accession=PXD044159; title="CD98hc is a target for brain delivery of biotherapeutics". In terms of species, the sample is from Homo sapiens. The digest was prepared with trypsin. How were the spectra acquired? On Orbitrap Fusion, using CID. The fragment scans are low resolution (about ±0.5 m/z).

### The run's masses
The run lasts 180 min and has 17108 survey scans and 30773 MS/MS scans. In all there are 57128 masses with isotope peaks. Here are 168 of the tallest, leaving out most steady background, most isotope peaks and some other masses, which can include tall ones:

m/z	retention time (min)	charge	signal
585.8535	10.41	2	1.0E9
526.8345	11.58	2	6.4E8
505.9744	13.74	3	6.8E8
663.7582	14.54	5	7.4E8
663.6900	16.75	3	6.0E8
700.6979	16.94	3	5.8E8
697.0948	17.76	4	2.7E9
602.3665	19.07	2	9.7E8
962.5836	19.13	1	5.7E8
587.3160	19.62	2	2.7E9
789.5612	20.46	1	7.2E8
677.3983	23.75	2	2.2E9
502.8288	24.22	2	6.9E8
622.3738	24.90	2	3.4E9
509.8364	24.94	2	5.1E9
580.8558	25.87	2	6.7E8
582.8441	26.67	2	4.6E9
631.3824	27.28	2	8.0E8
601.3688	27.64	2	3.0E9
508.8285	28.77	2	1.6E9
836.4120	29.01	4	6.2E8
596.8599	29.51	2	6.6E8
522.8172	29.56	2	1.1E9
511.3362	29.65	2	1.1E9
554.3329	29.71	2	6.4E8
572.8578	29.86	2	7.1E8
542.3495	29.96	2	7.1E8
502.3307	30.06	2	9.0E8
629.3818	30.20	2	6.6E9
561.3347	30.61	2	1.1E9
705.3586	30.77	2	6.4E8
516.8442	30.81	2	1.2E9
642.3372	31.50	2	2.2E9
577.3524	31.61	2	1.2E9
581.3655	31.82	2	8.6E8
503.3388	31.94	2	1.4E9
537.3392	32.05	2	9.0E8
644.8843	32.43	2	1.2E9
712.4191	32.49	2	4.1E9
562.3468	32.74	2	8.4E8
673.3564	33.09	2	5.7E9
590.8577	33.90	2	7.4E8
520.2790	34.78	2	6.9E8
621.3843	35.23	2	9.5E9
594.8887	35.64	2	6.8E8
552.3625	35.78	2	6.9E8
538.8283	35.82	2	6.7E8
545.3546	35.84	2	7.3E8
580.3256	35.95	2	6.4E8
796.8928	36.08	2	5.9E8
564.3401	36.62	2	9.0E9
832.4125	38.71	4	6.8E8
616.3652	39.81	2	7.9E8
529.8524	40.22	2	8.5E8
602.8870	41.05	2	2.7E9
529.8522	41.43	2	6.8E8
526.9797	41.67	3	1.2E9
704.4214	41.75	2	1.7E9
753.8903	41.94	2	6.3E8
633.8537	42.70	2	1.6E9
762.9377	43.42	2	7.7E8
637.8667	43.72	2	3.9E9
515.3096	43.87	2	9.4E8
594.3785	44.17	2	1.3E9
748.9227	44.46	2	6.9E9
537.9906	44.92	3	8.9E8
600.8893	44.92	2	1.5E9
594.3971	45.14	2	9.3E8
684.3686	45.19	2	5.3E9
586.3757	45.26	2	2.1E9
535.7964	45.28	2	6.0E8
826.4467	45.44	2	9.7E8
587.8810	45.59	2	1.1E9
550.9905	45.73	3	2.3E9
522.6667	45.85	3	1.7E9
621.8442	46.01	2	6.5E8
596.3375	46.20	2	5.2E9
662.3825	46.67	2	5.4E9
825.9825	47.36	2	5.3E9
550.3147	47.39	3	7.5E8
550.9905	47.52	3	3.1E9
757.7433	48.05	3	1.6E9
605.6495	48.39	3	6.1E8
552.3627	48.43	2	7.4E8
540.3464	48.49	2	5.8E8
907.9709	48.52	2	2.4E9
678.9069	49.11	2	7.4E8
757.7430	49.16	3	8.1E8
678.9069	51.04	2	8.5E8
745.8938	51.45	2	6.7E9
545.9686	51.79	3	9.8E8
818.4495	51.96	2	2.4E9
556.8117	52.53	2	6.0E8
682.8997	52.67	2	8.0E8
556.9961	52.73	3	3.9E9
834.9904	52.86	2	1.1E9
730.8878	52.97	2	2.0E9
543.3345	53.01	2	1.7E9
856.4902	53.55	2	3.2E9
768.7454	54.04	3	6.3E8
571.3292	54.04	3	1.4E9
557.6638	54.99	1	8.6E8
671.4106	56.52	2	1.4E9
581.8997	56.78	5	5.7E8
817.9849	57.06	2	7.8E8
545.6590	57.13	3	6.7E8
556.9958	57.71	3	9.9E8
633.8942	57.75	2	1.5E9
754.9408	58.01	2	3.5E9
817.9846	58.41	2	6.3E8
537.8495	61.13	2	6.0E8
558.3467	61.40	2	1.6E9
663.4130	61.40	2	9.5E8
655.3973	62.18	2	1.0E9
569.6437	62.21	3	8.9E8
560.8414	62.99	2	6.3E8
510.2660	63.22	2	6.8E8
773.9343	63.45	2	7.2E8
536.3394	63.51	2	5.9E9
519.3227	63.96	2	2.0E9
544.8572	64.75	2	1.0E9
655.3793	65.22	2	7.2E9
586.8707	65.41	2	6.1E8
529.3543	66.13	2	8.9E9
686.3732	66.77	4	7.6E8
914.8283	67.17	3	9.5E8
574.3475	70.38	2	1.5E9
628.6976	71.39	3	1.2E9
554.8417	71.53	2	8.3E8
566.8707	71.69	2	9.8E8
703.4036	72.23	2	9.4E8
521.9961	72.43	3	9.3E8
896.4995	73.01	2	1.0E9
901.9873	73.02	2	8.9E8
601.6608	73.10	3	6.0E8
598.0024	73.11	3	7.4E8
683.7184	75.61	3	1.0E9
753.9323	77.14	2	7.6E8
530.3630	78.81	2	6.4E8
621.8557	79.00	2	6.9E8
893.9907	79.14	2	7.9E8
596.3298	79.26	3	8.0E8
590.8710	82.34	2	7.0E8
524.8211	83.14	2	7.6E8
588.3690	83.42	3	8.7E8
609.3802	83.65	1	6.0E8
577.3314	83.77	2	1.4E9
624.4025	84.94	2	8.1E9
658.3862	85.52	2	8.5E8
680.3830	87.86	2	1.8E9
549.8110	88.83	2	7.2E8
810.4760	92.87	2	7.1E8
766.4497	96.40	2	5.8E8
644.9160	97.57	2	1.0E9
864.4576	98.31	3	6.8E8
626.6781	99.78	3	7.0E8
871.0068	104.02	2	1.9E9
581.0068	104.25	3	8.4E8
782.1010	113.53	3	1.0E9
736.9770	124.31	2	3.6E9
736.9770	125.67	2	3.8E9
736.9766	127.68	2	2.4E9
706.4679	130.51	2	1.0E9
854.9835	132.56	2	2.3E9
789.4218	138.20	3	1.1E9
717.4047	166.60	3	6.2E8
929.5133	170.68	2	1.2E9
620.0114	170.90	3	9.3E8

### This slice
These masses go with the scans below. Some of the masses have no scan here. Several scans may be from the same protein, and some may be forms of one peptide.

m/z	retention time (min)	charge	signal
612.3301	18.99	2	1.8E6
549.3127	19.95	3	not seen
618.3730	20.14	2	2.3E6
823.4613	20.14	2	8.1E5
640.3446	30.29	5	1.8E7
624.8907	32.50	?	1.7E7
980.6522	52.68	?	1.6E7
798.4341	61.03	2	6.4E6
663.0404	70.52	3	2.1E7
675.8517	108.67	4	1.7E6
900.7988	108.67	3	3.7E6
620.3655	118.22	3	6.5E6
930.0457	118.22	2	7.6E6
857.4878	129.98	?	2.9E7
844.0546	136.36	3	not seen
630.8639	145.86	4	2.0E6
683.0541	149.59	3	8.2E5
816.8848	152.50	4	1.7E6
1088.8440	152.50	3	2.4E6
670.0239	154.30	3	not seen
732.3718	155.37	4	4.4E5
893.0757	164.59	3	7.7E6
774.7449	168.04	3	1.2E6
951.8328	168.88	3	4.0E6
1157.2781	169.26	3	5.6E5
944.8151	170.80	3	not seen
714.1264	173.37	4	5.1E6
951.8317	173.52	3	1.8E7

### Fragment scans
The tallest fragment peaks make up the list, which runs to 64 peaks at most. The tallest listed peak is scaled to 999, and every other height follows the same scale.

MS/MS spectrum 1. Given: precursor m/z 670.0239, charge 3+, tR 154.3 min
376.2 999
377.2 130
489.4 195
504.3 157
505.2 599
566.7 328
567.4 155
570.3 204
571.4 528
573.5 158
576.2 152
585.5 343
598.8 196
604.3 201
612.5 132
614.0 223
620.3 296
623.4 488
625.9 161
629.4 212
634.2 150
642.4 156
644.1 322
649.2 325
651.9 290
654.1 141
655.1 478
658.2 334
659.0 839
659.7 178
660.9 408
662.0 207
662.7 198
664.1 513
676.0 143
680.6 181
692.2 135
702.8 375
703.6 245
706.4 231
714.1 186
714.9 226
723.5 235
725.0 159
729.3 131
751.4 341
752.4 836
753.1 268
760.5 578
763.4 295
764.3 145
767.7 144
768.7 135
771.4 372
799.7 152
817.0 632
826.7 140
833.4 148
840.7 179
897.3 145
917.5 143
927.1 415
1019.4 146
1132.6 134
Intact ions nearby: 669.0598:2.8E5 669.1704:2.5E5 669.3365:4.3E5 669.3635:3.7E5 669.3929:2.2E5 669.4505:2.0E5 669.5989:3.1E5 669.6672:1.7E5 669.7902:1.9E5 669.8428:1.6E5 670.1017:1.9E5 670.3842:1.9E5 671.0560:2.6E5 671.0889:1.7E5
Best candidate: [TMT6plex]-NSFNPDDIINC[Carbamidomethyl]LK[TMT6plex]
Certainty: 0.99
Other possibilities: n/a
Protein: Transforming growth factor-beta receptor-associated protein 1 (TGFBRAP1, Q8WUH2)
Ions assigned: 376.2: y1, 377.2: y1 isotope, 489.4: y2, 566.7: b8^2, 623.4: b9^2, 649.2: y3, 659.0: y9^2, 664.1: p-H2O^3, 680.6: b10^2, 692.2: b4, 751.4: b11-H2O^2, 760.5: b11^2, 763.4: y4, 764.3: y4 isotope, 817.0: b12^2, 833.4: y12^2, 1019.4: b7, 1132.6: b8

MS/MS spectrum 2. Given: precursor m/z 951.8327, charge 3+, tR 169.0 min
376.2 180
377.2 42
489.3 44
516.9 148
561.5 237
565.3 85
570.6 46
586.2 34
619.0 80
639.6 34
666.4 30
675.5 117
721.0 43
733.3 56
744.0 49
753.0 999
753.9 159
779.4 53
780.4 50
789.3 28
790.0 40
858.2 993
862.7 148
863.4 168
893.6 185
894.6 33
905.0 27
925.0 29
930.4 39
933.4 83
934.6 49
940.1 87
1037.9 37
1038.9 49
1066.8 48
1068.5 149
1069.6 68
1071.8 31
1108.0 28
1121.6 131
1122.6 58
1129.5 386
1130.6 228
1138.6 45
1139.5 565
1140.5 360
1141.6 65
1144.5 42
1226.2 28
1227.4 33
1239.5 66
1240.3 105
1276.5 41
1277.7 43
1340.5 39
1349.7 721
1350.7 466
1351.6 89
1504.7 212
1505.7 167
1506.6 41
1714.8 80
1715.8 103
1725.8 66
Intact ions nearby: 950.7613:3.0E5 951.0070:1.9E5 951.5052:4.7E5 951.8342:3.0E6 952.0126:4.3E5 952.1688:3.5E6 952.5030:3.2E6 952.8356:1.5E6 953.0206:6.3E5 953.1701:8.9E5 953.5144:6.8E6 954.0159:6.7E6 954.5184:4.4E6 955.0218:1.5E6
Best candidate: [TMT6plex]-SYWLSTTAPLPMM[Oxidation]PVAEDEIK[TMT6plex]
Certainty: 0.85
Other possibilities: [TMT6plex]-SYWLSTTAPLPM[Oxidation]MPVAEDEIK[TMT6plex] (0.10)
Protein: Collagen alpha-2(IV) chain (COL4A2, P08572)
Ions assigned for the leading candidate: 376.2: y1, 377.2: y1 isotope, 489.3: y2, 516.9: y7^2, 565.3: y8^2, 675.5: b10^2, 733.3: y4, 744.0: y11-H2O^2, 753.0: y11^2, 779.4: b4, 789.3: b12^2, 858.2: y13^2, 863.4: b13^2, 893.6: y14^2, 933.4: y6, 1037.9: y17^2, 1068.5: b7, 1069.6: b7 isotope, 1121.6: b8-H2O, 1122.6: b8-H2O isotope, 1129.5: y8, 1130.6: y8 isotope, 1139.5: b8, 1140.5: b8 isotope, 1239.5: b20^2, 1276.5: y9, 1349.7: b10, 1350.7: b10 isotope, 1504.7: y11, 1505.7: y11 isotope, 1714.8: y13, 1715.8: y13 isotope

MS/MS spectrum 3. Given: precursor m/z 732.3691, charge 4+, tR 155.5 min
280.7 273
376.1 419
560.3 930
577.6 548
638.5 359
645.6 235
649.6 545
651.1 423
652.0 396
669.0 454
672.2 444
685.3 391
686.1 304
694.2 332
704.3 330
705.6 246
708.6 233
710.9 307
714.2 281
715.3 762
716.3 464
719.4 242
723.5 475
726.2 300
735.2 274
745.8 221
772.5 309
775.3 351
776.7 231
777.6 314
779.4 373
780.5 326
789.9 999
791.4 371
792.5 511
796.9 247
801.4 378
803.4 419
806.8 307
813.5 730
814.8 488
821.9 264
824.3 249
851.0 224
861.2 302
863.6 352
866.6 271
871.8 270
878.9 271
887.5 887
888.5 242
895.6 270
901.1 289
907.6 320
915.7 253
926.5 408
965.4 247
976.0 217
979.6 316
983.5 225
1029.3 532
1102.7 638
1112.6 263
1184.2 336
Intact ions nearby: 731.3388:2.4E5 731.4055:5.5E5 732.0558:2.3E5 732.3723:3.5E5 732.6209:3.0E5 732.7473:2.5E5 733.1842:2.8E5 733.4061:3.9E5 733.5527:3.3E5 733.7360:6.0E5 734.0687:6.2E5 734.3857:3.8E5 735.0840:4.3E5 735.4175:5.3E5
Best candidate: [TMT6plex]-QWQPDVEWAQQFGGAVM[Oxidation]YPSK[TMT6plex]
Certainty: 0.99
Other possibilities: n/a
Protein: NADH dehydrogenase [ubiquinone] iron-sulfur protein 2, mitochondrial (NDUFS2, O75306)
Ions assigned: 280.7: y3^2, 376.1: y1, 560.3: y3, 651.1: y10^2, 672.2: b3, 715.3: y11^2, 723.5: y4, 779.4: y12^2, 813.5: b11^2, 814.8: y13^2, 915.7: b13^2, 965.4: b6-H2O, 979.6: b15^2, 983.5: b6, 1029.3: b16^2, 1102.7: b17^2, 1112.6: b7, 1184.2: b18^2

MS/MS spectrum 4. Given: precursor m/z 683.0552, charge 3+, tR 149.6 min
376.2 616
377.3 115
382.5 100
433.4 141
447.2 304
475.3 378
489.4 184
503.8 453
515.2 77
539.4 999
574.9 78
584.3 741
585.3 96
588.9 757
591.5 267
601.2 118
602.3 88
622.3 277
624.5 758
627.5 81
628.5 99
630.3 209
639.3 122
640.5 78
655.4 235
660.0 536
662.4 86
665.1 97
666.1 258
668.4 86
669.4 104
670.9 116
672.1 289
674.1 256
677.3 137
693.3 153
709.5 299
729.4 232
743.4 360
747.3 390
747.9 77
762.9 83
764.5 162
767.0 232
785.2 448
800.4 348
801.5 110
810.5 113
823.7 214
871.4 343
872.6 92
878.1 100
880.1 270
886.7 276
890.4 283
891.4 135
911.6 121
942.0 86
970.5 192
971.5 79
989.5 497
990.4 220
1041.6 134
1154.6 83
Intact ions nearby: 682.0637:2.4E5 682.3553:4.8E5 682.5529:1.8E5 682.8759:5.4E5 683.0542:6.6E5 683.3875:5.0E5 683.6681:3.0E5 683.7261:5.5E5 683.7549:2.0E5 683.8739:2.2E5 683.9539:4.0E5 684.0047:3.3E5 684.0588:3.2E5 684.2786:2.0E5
Best candidate: [TMT6plex]-AGPTAHELAVAAVDLLNR
Certainty: 0.99
Other possibilities: n/a
Protein: Transforming growth factor-beta receptor-associated protein 1 (TGFBRAP1, Q8WUH2)
Ions assigned: 447.2: b7^2, 503.8: b8^2, 515.2: y4, 539.4: b9^2, 588.9: b10^2, 624.5: b11^2, 627.5: b5, 630.3: y5, 660.0: b12^2, 677.3: p-H2O^3, 709.5: b13^2, 729.4: y6, 764.5: b6, 767.0: b14^2, 800.4: y7, 801.5: y7 isotope, 823.7: b15^2, 871.4: y8, 872.6: y8 isotope, 880.1: b16^2, 970.5: y9, 971.5: y9 isotope, 1041.6: y10, 1154.6: y11

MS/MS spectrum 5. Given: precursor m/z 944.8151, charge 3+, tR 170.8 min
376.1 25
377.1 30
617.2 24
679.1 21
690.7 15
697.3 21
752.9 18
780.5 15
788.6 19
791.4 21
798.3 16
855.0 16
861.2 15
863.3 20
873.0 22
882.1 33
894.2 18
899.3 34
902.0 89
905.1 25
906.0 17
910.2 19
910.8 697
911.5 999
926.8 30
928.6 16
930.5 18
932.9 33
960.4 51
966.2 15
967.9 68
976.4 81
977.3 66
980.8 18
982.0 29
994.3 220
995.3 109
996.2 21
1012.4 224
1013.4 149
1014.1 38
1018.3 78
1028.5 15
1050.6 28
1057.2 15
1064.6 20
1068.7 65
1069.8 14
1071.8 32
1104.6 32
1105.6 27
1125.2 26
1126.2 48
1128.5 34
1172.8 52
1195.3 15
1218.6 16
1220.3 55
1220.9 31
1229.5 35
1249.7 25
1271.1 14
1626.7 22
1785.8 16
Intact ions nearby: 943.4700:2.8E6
Best candidate: YSFWLTTIPEQSFQGSPSADTLK[TMT6plex]
Certainty: 0.99
Other possibilities: n/a
Protein: Collagen alpha-2(IV) chain (COL4A2, P08572)
Ions assigned: 376.1: y1, 697.3: b5, 798.3: b6, 863.3: y6, 899.3: b7, 902.0: y15-H2O^2, 911.5: y15^2, 960.4: y7, 976.4: b17-H2O^2, 994.3: b8-H2O, 995.3: b8-H2O isotope, 1012.4: b8, 1013.4: b8 isotope, 1018.3: y17^2, 1064.6: b19^2, 1068.7: y18^2, 1104.6: y9, 1105.6: y9 isotope, 1125.2: y19^2, 1785.8: b15

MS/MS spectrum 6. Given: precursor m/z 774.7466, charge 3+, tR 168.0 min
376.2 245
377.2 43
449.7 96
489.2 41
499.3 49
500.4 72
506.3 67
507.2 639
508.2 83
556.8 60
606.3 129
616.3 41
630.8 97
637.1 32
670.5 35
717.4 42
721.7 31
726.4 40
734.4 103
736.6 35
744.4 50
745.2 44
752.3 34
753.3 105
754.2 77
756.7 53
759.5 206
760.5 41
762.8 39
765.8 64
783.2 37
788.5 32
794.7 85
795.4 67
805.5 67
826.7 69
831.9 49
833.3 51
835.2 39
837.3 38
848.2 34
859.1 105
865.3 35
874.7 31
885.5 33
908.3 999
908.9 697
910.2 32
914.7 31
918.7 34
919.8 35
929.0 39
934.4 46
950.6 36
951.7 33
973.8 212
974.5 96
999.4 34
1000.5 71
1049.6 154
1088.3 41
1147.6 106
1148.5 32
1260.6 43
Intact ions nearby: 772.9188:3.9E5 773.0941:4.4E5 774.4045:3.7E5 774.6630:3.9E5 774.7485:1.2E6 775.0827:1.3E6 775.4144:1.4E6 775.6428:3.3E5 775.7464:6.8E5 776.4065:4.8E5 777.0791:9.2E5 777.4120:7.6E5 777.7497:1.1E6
Best candidate: [TMT6plex]-PGTMSPEAFLQEAQVMK[TMT6plex]
Certainty: 0.99
Other possibilities: n/a
Protein: Proto-oncogene tyrosine-protein kinase Src (SRC, P12931)
Ions assigned: 376.2: y1, 377.2: y1 isotope, 507.2: y2, 508.2: y2 isotope, 606.3: y3, 616.3: b4, 630.8: b10^2, 717.4: y4-NH3, 734.4: y4, 753.3: y11-NH3^2 or y11-H2O^2, 759.5: b12^2, 794.7: b13^2, 805.5: y5, 859.1: b14^2, 908.3: b15^2, 973.8: b16^2, 1000.5: b8, 1147.6: b9, 1148.5: b9 isotope, 1260.6: b10

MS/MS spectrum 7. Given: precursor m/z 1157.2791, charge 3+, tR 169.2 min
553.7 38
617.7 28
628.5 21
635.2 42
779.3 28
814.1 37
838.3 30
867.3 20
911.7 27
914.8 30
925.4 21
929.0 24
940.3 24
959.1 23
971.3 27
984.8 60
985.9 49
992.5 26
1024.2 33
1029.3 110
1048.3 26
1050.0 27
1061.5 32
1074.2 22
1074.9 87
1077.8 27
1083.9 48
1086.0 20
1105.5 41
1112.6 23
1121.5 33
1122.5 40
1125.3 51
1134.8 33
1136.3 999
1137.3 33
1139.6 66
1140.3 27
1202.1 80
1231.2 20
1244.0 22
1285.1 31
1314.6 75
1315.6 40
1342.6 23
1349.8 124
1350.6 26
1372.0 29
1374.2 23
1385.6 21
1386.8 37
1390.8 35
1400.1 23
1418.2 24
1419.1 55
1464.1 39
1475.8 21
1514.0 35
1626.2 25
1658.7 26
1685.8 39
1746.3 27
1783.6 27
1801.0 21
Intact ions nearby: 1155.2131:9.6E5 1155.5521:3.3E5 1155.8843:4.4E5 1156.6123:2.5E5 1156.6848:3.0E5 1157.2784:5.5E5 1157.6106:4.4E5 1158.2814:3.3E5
Best candidate: [TMT6plex]-SYWLSTTAPLPM[Oxidation]MPVAEDEIK[TMT6plex]PYISR
Certainty: 0.50
Other possibilities: [TMT6plex]-SYWLSTTAPLPMM[Oxidation]PVAEDEIK[TMT6plex]PYISR (0.40)
Protein: Collagen alpha-2(IV) chain (COL4A2, P08572)
Ions assigned for the leading candidate: 635.2: y5, 992.5: y6, 1121.5: b8-H2O, 1139.6: b8, 1349.8: y9 or b10

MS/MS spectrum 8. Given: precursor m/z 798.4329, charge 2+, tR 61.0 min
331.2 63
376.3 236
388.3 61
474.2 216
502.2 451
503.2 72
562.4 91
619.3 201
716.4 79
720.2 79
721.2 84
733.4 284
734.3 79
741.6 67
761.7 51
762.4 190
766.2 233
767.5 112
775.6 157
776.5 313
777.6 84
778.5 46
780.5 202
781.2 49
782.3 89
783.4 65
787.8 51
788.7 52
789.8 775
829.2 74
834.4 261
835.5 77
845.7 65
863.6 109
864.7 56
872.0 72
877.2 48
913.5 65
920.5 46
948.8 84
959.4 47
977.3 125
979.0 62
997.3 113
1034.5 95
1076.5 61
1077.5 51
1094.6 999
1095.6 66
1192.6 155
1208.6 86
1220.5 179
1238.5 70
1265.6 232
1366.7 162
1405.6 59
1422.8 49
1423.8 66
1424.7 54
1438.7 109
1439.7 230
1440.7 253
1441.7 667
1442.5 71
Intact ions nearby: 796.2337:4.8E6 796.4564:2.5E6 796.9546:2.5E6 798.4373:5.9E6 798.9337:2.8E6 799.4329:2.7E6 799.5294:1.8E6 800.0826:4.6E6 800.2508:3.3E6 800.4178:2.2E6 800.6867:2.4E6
Best candidate: [TMT6plex]-TGNPYTNGWK[TMT6plex]
Certainty: 0.99
Other possibilities: n/a
Protein: RNA binding protein fox-1 homolog 3 (RBFOX3, A6NFN3)
Ions assigned: 331.2: b1, 376.3: y1, 388.3: b2, 474.2: a3, 502.2: b3, 503.2: b3 isotope, 562.4: y2, 619.3: y3, 716.4: y4-NH3, 733.4: y4, 734.3: y4 isotope, 762.4: b5, 789.8: p-H2O^2, 834.4: y5, 959.4: b7-H2O, 977.3: b7, 1034.5: b8, 1076.5: y7-H2O, 1094.6: y7, 1095.6: y7 isotope, 1192.6: a9, 1208.6: y8, 1220.5: b9, 1265.6: y9

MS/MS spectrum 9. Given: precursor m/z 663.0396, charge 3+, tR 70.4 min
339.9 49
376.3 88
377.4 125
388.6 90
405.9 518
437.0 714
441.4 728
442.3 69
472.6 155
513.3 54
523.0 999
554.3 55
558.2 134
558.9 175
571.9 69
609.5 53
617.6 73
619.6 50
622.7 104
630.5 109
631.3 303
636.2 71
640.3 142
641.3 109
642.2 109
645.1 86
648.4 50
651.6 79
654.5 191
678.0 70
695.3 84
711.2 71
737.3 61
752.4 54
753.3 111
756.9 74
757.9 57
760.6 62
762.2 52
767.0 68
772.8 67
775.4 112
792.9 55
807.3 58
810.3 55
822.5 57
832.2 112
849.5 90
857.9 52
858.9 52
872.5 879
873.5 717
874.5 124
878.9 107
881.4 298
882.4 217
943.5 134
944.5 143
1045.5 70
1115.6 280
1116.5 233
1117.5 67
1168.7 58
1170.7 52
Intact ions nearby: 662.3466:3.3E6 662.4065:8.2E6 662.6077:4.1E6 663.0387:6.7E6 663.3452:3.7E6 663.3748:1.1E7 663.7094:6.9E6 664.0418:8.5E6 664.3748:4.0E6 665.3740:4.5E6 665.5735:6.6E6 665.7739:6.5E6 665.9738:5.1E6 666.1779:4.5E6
Best candidate: [TMT6plex]-ANPQLGAYAPPPHVIGR
Certainty: 0.99
Other possibilities: n/a
Protein: Apolipoprotein L2 (APOL2, Q9BQE5)
Ions assigned: 339.9: y6^2, 377.4: b5^2, 405.9: b6^2, 437.0: y8^2, 441.4: b7^2, 472.6: y9^2, 523.0: b8^2, 558.2: b9^2, 640.3: b4, 753.3: b5, 775.4: y7, 872.5: y8, 878.9: b15^2, 881.4: b7, 882.4: b7 isotope, 943.5: y9, 1115.6: b9, 1116.5: b9 isotope

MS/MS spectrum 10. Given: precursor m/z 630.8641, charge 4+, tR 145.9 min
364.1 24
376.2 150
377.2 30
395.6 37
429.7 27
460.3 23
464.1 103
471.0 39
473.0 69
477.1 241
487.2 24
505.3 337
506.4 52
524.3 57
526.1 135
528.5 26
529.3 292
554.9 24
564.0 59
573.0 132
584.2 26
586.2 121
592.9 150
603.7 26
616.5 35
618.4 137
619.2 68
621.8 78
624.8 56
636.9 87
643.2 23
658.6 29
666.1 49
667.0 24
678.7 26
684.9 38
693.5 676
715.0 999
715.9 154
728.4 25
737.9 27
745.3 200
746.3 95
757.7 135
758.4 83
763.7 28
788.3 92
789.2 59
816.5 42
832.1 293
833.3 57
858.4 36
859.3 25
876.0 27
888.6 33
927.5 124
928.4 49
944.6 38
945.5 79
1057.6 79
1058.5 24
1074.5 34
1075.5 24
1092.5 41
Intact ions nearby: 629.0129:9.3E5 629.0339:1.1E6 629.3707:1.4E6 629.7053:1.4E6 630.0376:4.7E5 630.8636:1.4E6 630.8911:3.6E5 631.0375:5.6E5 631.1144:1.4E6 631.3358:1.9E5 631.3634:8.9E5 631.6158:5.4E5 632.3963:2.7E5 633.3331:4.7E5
Best candidate: no peptide assigned

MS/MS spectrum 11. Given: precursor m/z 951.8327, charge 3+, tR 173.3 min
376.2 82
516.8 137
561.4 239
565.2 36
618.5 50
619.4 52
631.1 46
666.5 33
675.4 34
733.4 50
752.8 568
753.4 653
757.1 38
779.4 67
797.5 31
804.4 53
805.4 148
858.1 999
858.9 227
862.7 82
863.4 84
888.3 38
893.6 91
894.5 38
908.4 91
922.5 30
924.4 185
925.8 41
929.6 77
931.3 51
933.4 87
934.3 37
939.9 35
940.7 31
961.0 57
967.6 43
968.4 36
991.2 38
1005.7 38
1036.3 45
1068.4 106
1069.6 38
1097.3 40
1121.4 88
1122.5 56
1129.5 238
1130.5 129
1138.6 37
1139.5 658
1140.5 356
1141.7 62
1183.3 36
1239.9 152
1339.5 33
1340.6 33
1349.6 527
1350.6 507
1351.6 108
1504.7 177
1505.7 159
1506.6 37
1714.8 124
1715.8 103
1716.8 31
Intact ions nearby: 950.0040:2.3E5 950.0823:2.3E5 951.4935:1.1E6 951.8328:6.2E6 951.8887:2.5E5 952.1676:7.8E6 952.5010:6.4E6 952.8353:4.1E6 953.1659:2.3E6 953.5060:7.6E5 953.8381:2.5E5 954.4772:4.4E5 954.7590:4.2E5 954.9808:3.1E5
Same precursor as scan 2, but 4 min later. A modification may sit on another residue here, which would move the fragments between the two sites. Recurring here: that scan's y7^2, y8, y8^2, y11, y11^2, y13, y13^2 and y14^2.
Best candidate: [TMT6plex]-SYWLSTTAPLPM[Oxidation]MPVAEDEIK[TMT6plex]
Certainty: 0.70
Other possibilities: [TMT6plex]-SYWLSTTAPLP[Oxidation]MMPVAEDEIK[TMT6plex] (0.20); [TMT6plex]-SYWLSTTAPLPMM[Oxidation]PVAEDEIK[TMT6plex] (0.05)
Protein: Collagen alpha-2(IV) chain (COL4A2, P08572)
Ions assigned for the leading candidate: 376.2: y1, 516.8: y7^2, 565.2: y8^2, 675.4: b10^2, 733.4: y4, 753.4: y11^2, 779.4: b4, 797.5: b12^2, 858.1: y13^2, 863.4: b13^2, 893.6: y14^2, 933.4: y6, 934.3: y6 isotope, 961.0: b15^2, 1068.4: b7, 1069.6: b7 isotope, 1121.4: b8-H2O, 1122.5: b8-H2O isotope, 1129.5: y8, 1130.5: y8 isotope, 1139.5: b8, 1140.5: b8 isotope, 1239.9: b20^2, 1349.6: b10, 1350.6: b10 isotope, 1504.7: y11, 1505.7: y11 isotope, 1714.8: y13, 1715.8: y13 isotope

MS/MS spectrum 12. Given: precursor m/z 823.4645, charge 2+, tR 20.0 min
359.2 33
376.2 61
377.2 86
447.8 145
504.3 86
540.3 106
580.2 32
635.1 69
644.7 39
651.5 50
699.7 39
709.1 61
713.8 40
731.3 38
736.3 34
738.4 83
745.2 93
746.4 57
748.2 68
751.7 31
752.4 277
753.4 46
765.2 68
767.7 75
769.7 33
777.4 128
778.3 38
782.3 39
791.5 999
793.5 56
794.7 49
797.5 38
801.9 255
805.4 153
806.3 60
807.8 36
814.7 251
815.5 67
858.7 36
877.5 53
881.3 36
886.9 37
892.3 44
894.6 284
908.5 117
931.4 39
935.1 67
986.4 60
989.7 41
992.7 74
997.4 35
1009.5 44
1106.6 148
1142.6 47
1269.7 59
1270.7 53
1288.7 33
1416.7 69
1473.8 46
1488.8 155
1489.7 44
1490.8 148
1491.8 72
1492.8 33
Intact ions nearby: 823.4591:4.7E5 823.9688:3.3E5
Best candidate: [TMT6plex]-FYPDRPHQK[TMT6plex]
Certainty: 0.99
Other possibilities: n/a
Protein: Ubiquitin carboxyl-terminal hydrolase 7 (USP7, Q93009)
Ions assigned: 359.2: y1-NH3, 376.2: y1, 377.2: b1, 447.8: y5^2, 504.3: y2, 540.3: b2, 738.4: y4, 752.4: b4, 753.4: b4 isotope, 814.7: p-H2O^2, 877.5: y5-NH3, 894.6: y5, 908.5: b5, 1009.5: y6, 1106.6: y7, 1142.6: b7, 1269.7: y8

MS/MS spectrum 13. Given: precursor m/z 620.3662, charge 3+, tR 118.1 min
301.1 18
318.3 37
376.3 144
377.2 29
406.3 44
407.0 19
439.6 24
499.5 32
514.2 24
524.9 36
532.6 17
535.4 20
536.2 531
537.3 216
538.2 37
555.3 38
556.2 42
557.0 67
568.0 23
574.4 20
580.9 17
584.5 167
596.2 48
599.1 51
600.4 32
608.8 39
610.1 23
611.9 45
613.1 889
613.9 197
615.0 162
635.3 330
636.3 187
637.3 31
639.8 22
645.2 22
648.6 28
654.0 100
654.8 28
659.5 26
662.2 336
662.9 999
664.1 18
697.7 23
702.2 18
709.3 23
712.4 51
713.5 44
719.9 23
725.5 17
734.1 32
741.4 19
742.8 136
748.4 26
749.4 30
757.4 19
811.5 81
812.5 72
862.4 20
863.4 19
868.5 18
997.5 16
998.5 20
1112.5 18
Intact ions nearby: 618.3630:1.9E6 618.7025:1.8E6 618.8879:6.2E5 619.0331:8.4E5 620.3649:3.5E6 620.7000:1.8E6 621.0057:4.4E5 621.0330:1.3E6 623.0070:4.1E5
Best candidate: [TMT6plex]-AANILVGENLVC[Carbamidomethyl]K[TMT6plex]
Certainty: 0.99
Other possibilities: n/a
Protein: Proto-oncogene tyrosine-protein kinase Src (SRC, P12931) (or a close relative)
Ions assigned: 376.3: y1, 377.2: y1 isotope, 406.3: b6^2, 524.9: y7^2, 536.2: y2, 537.3: y2 isotope, 613.1: b10^2, 635.3: y3, 662.2: b11^2, 712.4: b5, 742.8: b12^2, 748.4: y4, 811.5: b6, 862.4: y5, 868.5: b7, 997.5: b8

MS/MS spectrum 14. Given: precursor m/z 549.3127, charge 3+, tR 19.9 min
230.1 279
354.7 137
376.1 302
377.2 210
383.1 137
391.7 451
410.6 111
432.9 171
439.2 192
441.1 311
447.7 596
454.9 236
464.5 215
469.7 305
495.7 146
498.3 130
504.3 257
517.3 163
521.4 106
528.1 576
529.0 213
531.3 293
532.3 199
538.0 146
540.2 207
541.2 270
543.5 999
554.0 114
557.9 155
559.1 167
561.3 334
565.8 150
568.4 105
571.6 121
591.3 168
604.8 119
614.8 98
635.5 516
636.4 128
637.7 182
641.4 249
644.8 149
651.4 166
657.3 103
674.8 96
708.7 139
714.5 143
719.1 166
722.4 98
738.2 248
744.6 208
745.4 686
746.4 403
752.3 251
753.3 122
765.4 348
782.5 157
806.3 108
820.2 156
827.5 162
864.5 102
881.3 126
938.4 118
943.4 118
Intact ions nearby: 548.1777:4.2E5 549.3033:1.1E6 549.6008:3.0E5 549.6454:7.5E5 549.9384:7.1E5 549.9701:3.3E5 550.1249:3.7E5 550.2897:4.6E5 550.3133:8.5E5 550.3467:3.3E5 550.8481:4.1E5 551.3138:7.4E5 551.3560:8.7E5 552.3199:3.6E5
Same neutral mass as scan 12, in a different charge state and at about the same time. The peaks in common include scan 12's b2, b4, y1, y2 and y5^2.
Best candidate: [TMT6plex]-FYPDRPHQK[TMT6plex]
Certainty: 0.99
Other possibilities: n/a
Protein: Ubiquitin carboxyl-terminal hydrolase 7 (USP7, Q93009)
Ions assigned: 376.1: y1, 447.7: y5^2, 454.9: b5^2, 504.3: y2, 540.2: b2, 543.5: p-H2O^3, 554.0: y7^2, 635.5: y8^2, 641.4: y3, 752.3: b4, 753.3: b4 isotope

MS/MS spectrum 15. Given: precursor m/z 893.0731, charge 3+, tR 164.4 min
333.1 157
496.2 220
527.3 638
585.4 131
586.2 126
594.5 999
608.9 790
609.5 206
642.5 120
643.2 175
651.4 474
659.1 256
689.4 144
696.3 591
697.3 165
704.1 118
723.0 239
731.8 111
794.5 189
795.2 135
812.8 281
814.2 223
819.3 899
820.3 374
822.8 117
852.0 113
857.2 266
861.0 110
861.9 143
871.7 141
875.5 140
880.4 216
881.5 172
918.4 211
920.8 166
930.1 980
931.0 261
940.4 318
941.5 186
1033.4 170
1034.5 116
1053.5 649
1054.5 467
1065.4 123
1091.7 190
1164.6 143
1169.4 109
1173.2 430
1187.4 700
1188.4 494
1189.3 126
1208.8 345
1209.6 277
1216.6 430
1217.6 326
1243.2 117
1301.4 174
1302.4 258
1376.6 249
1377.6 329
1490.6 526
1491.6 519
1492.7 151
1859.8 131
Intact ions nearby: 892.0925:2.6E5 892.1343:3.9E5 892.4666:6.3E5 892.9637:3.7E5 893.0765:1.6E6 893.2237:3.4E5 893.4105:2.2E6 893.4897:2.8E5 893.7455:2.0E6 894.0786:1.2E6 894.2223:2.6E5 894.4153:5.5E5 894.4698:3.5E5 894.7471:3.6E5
Best candidate: [TMT6plex]-FSTMPFLYC[Carbamidomethyl]NPGDVC[Carbamidomethyl]YYASR
Certainty: 0.99
Other possibilities: n/a
Protein: Collagen alpha-2(IV) chain (COL4A2, P08572)
Ions assigned: 333.1: y3, 496.2: y4, 527.3: b7^2, 585.4: y10-H2O^2, 594.5: y10^2, 608.9: b8^2, 651.4: y11^2, 659.1: y5, 696.3: b4, 697.3: b4 isotope, 731.8: y12^2, 794.5: b11^2, 812.8: y13^2, 819.3: y6, 820.3: y6 isotope, 822.8: b12^2, 880.4: b13^2, 918.4: y7, 920.8: b14-H2O^2, 930.1: b14^2, 940.4: b6, 941.5: b6 isotope, 1033.4: y8, 1034.5: y8 isotope, 1053.5: b7, 1054.5: b7 isotope, 1091.7: b16^2, 1169.4: y10-H2O, 1173.2: b17^2, 1187.4: y10, 1188.4: y10 isotope, 1208.8: b18^2, 1216.6: b8, 1217.6: b8 isotope, 1243.2: b19-H2O^2, 1301.4: y11, 1376.6: b9, 1490.6: b10, 1491.6: b10 isotope

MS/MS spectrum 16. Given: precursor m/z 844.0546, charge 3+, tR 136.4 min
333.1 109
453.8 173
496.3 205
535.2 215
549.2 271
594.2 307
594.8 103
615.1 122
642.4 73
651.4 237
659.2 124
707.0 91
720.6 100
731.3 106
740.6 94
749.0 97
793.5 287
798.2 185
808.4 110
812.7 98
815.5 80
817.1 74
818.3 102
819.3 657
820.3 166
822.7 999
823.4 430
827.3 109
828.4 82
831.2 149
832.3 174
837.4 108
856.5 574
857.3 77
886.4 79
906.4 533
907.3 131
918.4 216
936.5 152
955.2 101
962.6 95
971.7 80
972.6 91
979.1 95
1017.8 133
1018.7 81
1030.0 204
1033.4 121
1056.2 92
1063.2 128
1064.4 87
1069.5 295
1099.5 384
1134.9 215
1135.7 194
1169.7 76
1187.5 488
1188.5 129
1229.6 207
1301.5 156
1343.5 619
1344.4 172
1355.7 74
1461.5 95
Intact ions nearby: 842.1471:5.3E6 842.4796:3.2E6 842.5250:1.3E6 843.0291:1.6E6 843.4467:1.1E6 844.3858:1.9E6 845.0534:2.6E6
Against scan 15, this peptide measures about 147.06 Da lighter. Shared peaks include that scan's y7, y8, y10, y10^2, y11, y11^2, y12^2 and y13^2. Shifted by that mass: scan 15's b4 to 549.2 (b3 here), b6 to 793.5 (b5 here), b7 to 906.4 (b6 here), b8 to 1069.5 (b7 here), b9 to 1229.6 (b8 here).
Best candidate: [TMT6plex]-STMPFLYC[Carbamidomethyl]NPGDVC[Carbamidomethyl]YYASR
Certainty: 0.99
Other possibilities: n/a
Protein: Collagen alpha-2(IV) chain (COL4A2, P08572)
Ions assigned: 333.1: y3, 496.3: y4, 549.2: b3, 594.2: y10^2, 651.4: y11^2, 659.2: y5, 731.3: y12^2, 740.6: b11-H2O^2, 793.5: b5, 812.7: y13^2, 819.3: y6, 820.3: y6 isotope, 856.5: b13^2, 906.4: b6, 907.3: b6 isotope, 918.4: y7, 936.5: b14^2, 1017.8: b15^2, 1033.4: y8, 1069.5: b7, 1099.5: b16^2, 1134.9: b17^2, 1169.7: b18-H2O^2, 1187.5: y10, 1188.5: y10 isotope, 1229.6: b8, 1301.5: y11, 1343.5: b9, 1344.4: b9 isotope, 1461.5: y12

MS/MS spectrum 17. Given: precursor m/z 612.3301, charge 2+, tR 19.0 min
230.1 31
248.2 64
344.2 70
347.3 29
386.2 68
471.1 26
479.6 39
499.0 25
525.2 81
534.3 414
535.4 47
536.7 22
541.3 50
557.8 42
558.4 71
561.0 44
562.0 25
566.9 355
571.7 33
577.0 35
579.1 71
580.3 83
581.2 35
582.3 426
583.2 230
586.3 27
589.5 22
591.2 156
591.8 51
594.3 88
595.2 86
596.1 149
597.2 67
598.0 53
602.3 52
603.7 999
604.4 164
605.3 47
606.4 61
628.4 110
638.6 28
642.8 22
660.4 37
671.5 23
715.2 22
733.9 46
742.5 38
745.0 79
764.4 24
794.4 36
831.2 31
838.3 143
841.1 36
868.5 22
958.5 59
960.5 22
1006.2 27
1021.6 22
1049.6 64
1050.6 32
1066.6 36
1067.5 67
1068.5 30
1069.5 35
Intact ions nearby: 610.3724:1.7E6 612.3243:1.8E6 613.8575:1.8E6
Best candidate: [TMT6plex]-RLENFC[Carbamidomethyl]R
Certainty: 0.85
Other possibilities: n/a
Protein: FERM, ARHGEF and pleckstrin domain-containing protein 1 (FARP1, Q9Y4F1)
Ions assigned: 386.2: b1, 525.2: b6^2, 596.1: y4, 597.2: y4 isotope, 603.7: p-H2O^2, 628.4: b3, 742.5: b4, 838.3: y6, 1049.6: b6, 1050.6: b6 isotope

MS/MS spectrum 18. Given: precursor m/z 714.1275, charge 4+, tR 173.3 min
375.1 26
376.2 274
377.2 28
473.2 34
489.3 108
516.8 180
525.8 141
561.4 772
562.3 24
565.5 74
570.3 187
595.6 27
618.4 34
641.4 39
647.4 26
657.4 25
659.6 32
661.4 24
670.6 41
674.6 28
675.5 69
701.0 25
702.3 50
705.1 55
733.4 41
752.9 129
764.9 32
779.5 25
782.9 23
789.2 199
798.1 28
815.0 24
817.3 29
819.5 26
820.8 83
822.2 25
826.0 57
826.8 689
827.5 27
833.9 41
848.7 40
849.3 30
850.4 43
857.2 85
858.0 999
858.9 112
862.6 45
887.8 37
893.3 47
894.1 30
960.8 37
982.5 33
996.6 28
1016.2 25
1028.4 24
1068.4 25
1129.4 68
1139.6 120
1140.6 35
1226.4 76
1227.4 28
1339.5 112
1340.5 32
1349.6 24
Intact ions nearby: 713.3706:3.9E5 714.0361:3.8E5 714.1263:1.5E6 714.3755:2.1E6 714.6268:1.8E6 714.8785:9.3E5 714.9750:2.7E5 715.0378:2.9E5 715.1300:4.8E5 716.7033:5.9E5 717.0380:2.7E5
Same neutral mass as scan 2, in a different charge state, but 4 min later. Recurring here: that scan's b10^2, b12^2, y1, y2, y4, y7^2, y11^2 and y13^2.
Best candidate: [TMT6plex]-SYWLSTTAPLPMM[Oxidation]PVAEDEIK[TMT6plex]
Certainty: 0.65
Other possibilities: [TMT6plex]-SYWLSTTAPLPM[Oxidation]MPVAEDEIK[TMT6plex] (0.20); [TMT6plex]-SYWLSTTAPLP[Oxidation]MMPVAEDEIK[TMT6plex] (0.10)
Protein: Collagen alpha-2(IV) chain (COL4A2, P08572)
Ions assigned for the leading candidate: 376.2: y1, 377.2: y1 isotope, 489.3: y2, 516.8: y7^2, 561.4: b8-H2O^2, 570.3: b8^2, 618.4: y3, 675.5: b10^2, 733.4: y4, 752.9: y11^2, 779.5: b4, 789.2: b12^2, 858.0: y13^2, 996.6: b16^2, 1139.6: b8, 1140.6: b8 isotope, 1349.6: b10

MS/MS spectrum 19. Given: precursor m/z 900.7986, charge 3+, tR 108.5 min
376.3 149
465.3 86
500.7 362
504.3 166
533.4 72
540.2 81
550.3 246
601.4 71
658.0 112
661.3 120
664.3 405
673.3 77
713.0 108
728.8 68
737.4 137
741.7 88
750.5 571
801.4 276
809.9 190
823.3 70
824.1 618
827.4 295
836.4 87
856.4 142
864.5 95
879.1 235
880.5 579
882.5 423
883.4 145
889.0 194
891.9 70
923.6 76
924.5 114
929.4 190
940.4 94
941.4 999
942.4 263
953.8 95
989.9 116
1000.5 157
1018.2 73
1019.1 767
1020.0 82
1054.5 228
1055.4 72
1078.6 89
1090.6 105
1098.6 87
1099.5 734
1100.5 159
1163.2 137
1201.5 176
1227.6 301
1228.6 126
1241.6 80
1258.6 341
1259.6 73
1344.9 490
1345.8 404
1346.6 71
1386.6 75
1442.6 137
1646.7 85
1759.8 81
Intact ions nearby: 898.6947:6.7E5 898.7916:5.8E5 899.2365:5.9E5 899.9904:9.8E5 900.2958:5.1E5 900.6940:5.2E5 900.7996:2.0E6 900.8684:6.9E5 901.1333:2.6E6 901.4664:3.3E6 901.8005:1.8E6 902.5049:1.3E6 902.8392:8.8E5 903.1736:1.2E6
Best candidate: [TMT6plex]-SDQLQQAVQSQGFINYC[Carbamidomethyl]QK[TMT6plex]
Certainty: 0.99
Other possibilities: n/a
Protein: Protein transport protein Sec31A (SEC31A, O94979)
Ions assigned: 376.3: y1, 465.3: b6^2, 500.7: b7^2, 504.3: y2, 550.3: b8^2, 601.4: y7^2, 658.0: b10^2, 664.3: y3, 673.3: b4, 713.0: b11-H2O^2, 737.4: y10^2, 750.5: b12^2, 801.4: b5 or y11^2, 824.1: b13^2, 827.4: y4, 880.5: b14^2, 929.4: b6, 941.4: y5, 942.4: y5 isotope, 1000.5: b7, 1019.1: b16^2, 1054.5: y6, 1055.4: y6 isotope, 1099.5: b8 or b17^2, 1163.2: b18^2, 1201.5: y7, 1227.6: b9, 1228.6: b9 isotope, 1241.6: y8-NH3, 1258.6: y8, 1259.6: y8 isotope, 1386.6: y9, 1442.6: b11, 1646.7: b13, 1759.8: b14

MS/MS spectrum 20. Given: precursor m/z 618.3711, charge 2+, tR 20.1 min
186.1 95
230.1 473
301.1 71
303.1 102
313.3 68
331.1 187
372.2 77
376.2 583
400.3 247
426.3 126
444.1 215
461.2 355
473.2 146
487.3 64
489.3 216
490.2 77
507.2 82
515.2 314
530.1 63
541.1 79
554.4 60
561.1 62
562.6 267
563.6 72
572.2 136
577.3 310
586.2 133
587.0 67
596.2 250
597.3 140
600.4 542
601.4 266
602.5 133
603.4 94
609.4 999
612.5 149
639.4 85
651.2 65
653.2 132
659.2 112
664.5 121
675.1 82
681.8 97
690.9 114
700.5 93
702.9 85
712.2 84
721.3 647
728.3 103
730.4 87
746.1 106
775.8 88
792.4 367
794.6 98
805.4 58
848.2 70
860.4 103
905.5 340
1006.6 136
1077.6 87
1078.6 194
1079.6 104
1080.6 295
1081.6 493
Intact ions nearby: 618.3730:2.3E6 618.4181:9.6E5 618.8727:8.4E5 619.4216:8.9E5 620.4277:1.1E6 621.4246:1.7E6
Best candidate: [TMT6plex]-TLAGSSNK[TMT6plex]
Certainty: 0.99
Other possibilities: n/a
Protein: Ski oncogene (SKI, P12755)
Ions assigned: 303.1: a1, 331.1: b1, 376.2: y1, 444.1: b2 or y7-H2O^2, 473.2: y2-NH3, 487.3: a3, 515.2: b3, 554.4: b4-H2O, 572.2: b4, 577.3: y3, 609.4: p-H2O^2, 659.2: b5, 721.3: y5, 728.3: b6-H2O, 792.4: y6, 860.4: b7, 905.5: y7

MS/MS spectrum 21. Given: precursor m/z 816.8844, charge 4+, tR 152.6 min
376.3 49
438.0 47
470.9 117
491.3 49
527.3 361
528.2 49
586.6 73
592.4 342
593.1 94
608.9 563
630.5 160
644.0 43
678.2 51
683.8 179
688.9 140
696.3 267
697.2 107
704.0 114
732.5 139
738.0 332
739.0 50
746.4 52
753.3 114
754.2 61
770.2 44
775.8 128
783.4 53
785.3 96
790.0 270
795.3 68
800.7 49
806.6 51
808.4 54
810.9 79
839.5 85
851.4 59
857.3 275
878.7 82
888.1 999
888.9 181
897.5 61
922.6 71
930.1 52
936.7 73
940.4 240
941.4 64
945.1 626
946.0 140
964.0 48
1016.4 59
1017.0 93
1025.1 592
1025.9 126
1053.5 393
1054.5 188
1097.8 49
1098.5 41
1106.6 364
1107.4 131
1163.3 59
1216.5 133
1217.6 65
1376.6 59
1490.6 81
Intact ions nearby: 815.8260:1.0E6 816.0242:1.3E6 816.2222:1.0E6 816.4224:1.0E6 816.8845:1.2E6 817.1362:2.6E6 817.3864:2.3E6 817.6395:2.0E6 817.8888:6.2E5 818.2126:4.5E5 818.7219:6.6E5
Compared with scan 15, this peptide measures about 587.31 Da heavier. The peaks in common include that scan's b6, b7, b7^2, b8, b8^2, b9, b10 and b14^2. Moved by the same mass, divided by the ion's charge: scan 15's y10^2 to 888.1 (y13^2 here), y11^2 to 945.1 (y14^2 here), y12^2 to 1025.1 (y15^2 here), y13^2 to 1106.6 (y16^2 here).
Best candidate: [TMT6plex]-FSTMPFLYC[Carbamidomethyl]NPGDVC[Carbamidomethyl]YYASRN[Deamidated]DK[TMT6plex]
Certainty: 0.90
Other possibilities: n/a
Protein: Collagen alpha-2(IV) chain (COL4A2, P08572)
Ions assigned: 376.3: y1, 470.9: b6^2, 491.3: y2, 527.3: b7^2, 592.4: y13^3, 608.9: b8^2, 630.5: y14^3, 683.8: y15^3, 688.9: b9^2, 696.3: b4, 697.2: b4 isotope, 704.0: y9^2, 738.0: y16^3, 753.3: y10^2, 775.8: y17^3, 785.3: b11-H2O^2, 810.9: y11^2, 839.5: y12^2, 857.3: y19^3, 888.1: y13^2, 930.1: b14^2, 940.4: b6, 941.4: b6 isotope, 945.1: y14^2, 1025.1: y15^2, 1053.5: b7, 1054.5: b7 isotope, 1106.6: y16^2, 1163.3: y17^2, 1216.5: b8, 1217.6: b8 isotope, 1376.6: b9, 1490.6: b10

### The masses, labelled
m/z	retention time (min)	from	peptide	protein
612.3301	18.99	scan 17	[TMT6plex]-RLENFC[Carbamidomethyl]R	FARP1
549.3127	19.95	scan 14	[TMT6plex]-FYPDRPHQK[TMT6plex]	USP7
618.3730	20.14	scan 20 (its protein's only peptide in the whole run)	[TMT6plex]-TLAGSSNK[TMT6plex]	SKI (rests on one peptide)
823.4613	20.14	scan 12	[TMT6plex]-FYPDRPHQK[TMT6plex]	USP7
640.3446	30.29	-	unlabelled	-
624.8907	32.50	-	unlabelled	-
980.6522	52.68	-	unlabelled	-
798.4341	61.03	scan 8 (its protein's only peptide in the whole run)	[TMT6plex]-TGNPYTNGWK[TMT6plex]	RBFOX3 (rests on one peptide)
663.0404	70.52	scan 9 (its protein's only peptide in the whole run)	[TMT6plex]-ANPQLGAYAPPPHVIGR	APOL2 (rests on one peptide)
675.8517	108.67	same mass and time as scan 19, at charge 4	[TMT6plex]-SDQLQQAVQSQGFINYC[Carbamidomethyl]QK[TMT6plex]	SEC31A
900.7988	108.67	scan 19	[TMT6plex]-SDQLQQAVQSQGFINYC[Carbamidomethyl]QK[TMT6plex]	SEC31A
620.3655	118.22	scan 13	[TMT6plex]-AANILVGENLVC[Carbamidomethyl]K[TMT6plex]	SRC (or a close relative)
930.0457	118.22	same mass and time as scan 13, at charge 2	[TMT6plex]-AANILVGENLVC[Carbamidomethyl]K[TMT6plex]	SRC (or a close relative)
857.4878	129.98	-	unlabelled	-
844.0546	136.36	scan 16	[TMT6plex]-STMPFLYC[Carbamidomethyl]NPGDVC[Carbamidomethyl]YYASR	COL4A2
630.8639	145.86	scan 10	unlabelled	-
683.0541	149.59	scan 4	[TMT6plex]-AGPTAHELAVAAVDLLNR	TGFBRAP1
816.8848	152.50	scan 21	[TMT6plex]-FSTMPFLYC[Carbamidomethyl]NPGDVC[Carbamidomethyl]YYASRN[Deamidated]DK[TMT6plex]	COL4A2
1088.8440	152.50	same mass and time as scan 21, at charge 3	[TMT6plex]-FSTMPFLYC[Carbamidomethyl]NPGDVC[Carbamidomethyl]YYASRN[Deamidated]DK[TMT6plex]	COL4A2
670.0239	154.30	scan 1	[TMT6plex]-NSFNPDDIINC[Carbamidomethyl]LK[TMT6plex]	TGFBRAP1
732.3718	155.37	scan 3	[TMT6plex]-QWQPDVEWAQQFGGAVM[Oxidation]YPSK[TMT6plex]	NDUFS2
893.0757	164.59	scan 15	[TMT6plex]-FSTMPFLYC[Carbamidomethyl]NPGDVC[Carbamidomethyl]YYASR	COL4A2
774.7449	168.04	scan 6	[TMT6plex]-PGTMSPEAFLQEAQVMK[TMT6plex]	SRC
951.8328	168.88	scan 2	[TMT6plex]-SYWLSTTAPLPMM[Oxidation]PVAEDEIK[TMT6plex] (site uncertain)	COL4A2
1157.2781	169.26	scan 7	[TMT6plex]-SYWLSTTAPLPM[Oxidation]MPVAEDEIK[TMT6plex]PYISR (site uncertain)	COL4A2
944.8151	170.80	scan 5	YSFWLTTIPEQSFQGSPSADTLK[TMT6plex]	COL4A2
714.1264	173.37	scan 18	[TMT6plex]-SYWLSTTAPLPMM[Oxidation]PVAEDEIK[TMT6plex] (site uncertain)	COL4A2
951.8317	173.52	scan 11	[TMT6plex]-SYWLSTTAPLPM[Oxidation]MPVAEDEIK[TMT6plex] (site uncertain)	COL4A2

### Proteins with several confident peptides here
- Scans 1 and 4: 2 peptides of Transforming growth factor-beta receptor-associated protein 1 (TGFBRAP1, Q8WUH2). These scans cover residues 572-584 and 726-743 of its 860 residues.
- Scans 2, 5, 7, 11, 15, 16, 18 and 21: 6 peptides of Collagen alpha-2(IV) chain (COL4A2, P08572). These scans cover residues 1541-1589 and 1672-1694 of its 1712 residues.
- Scans 6 and 13: 2 peptides of Proto-oncogene tyrosine-protein kinase Src (SRC, P12931). These scans cover residues 302-318 and 392-404 of its 536 residues. 1 of the peptides could also come from a close relative.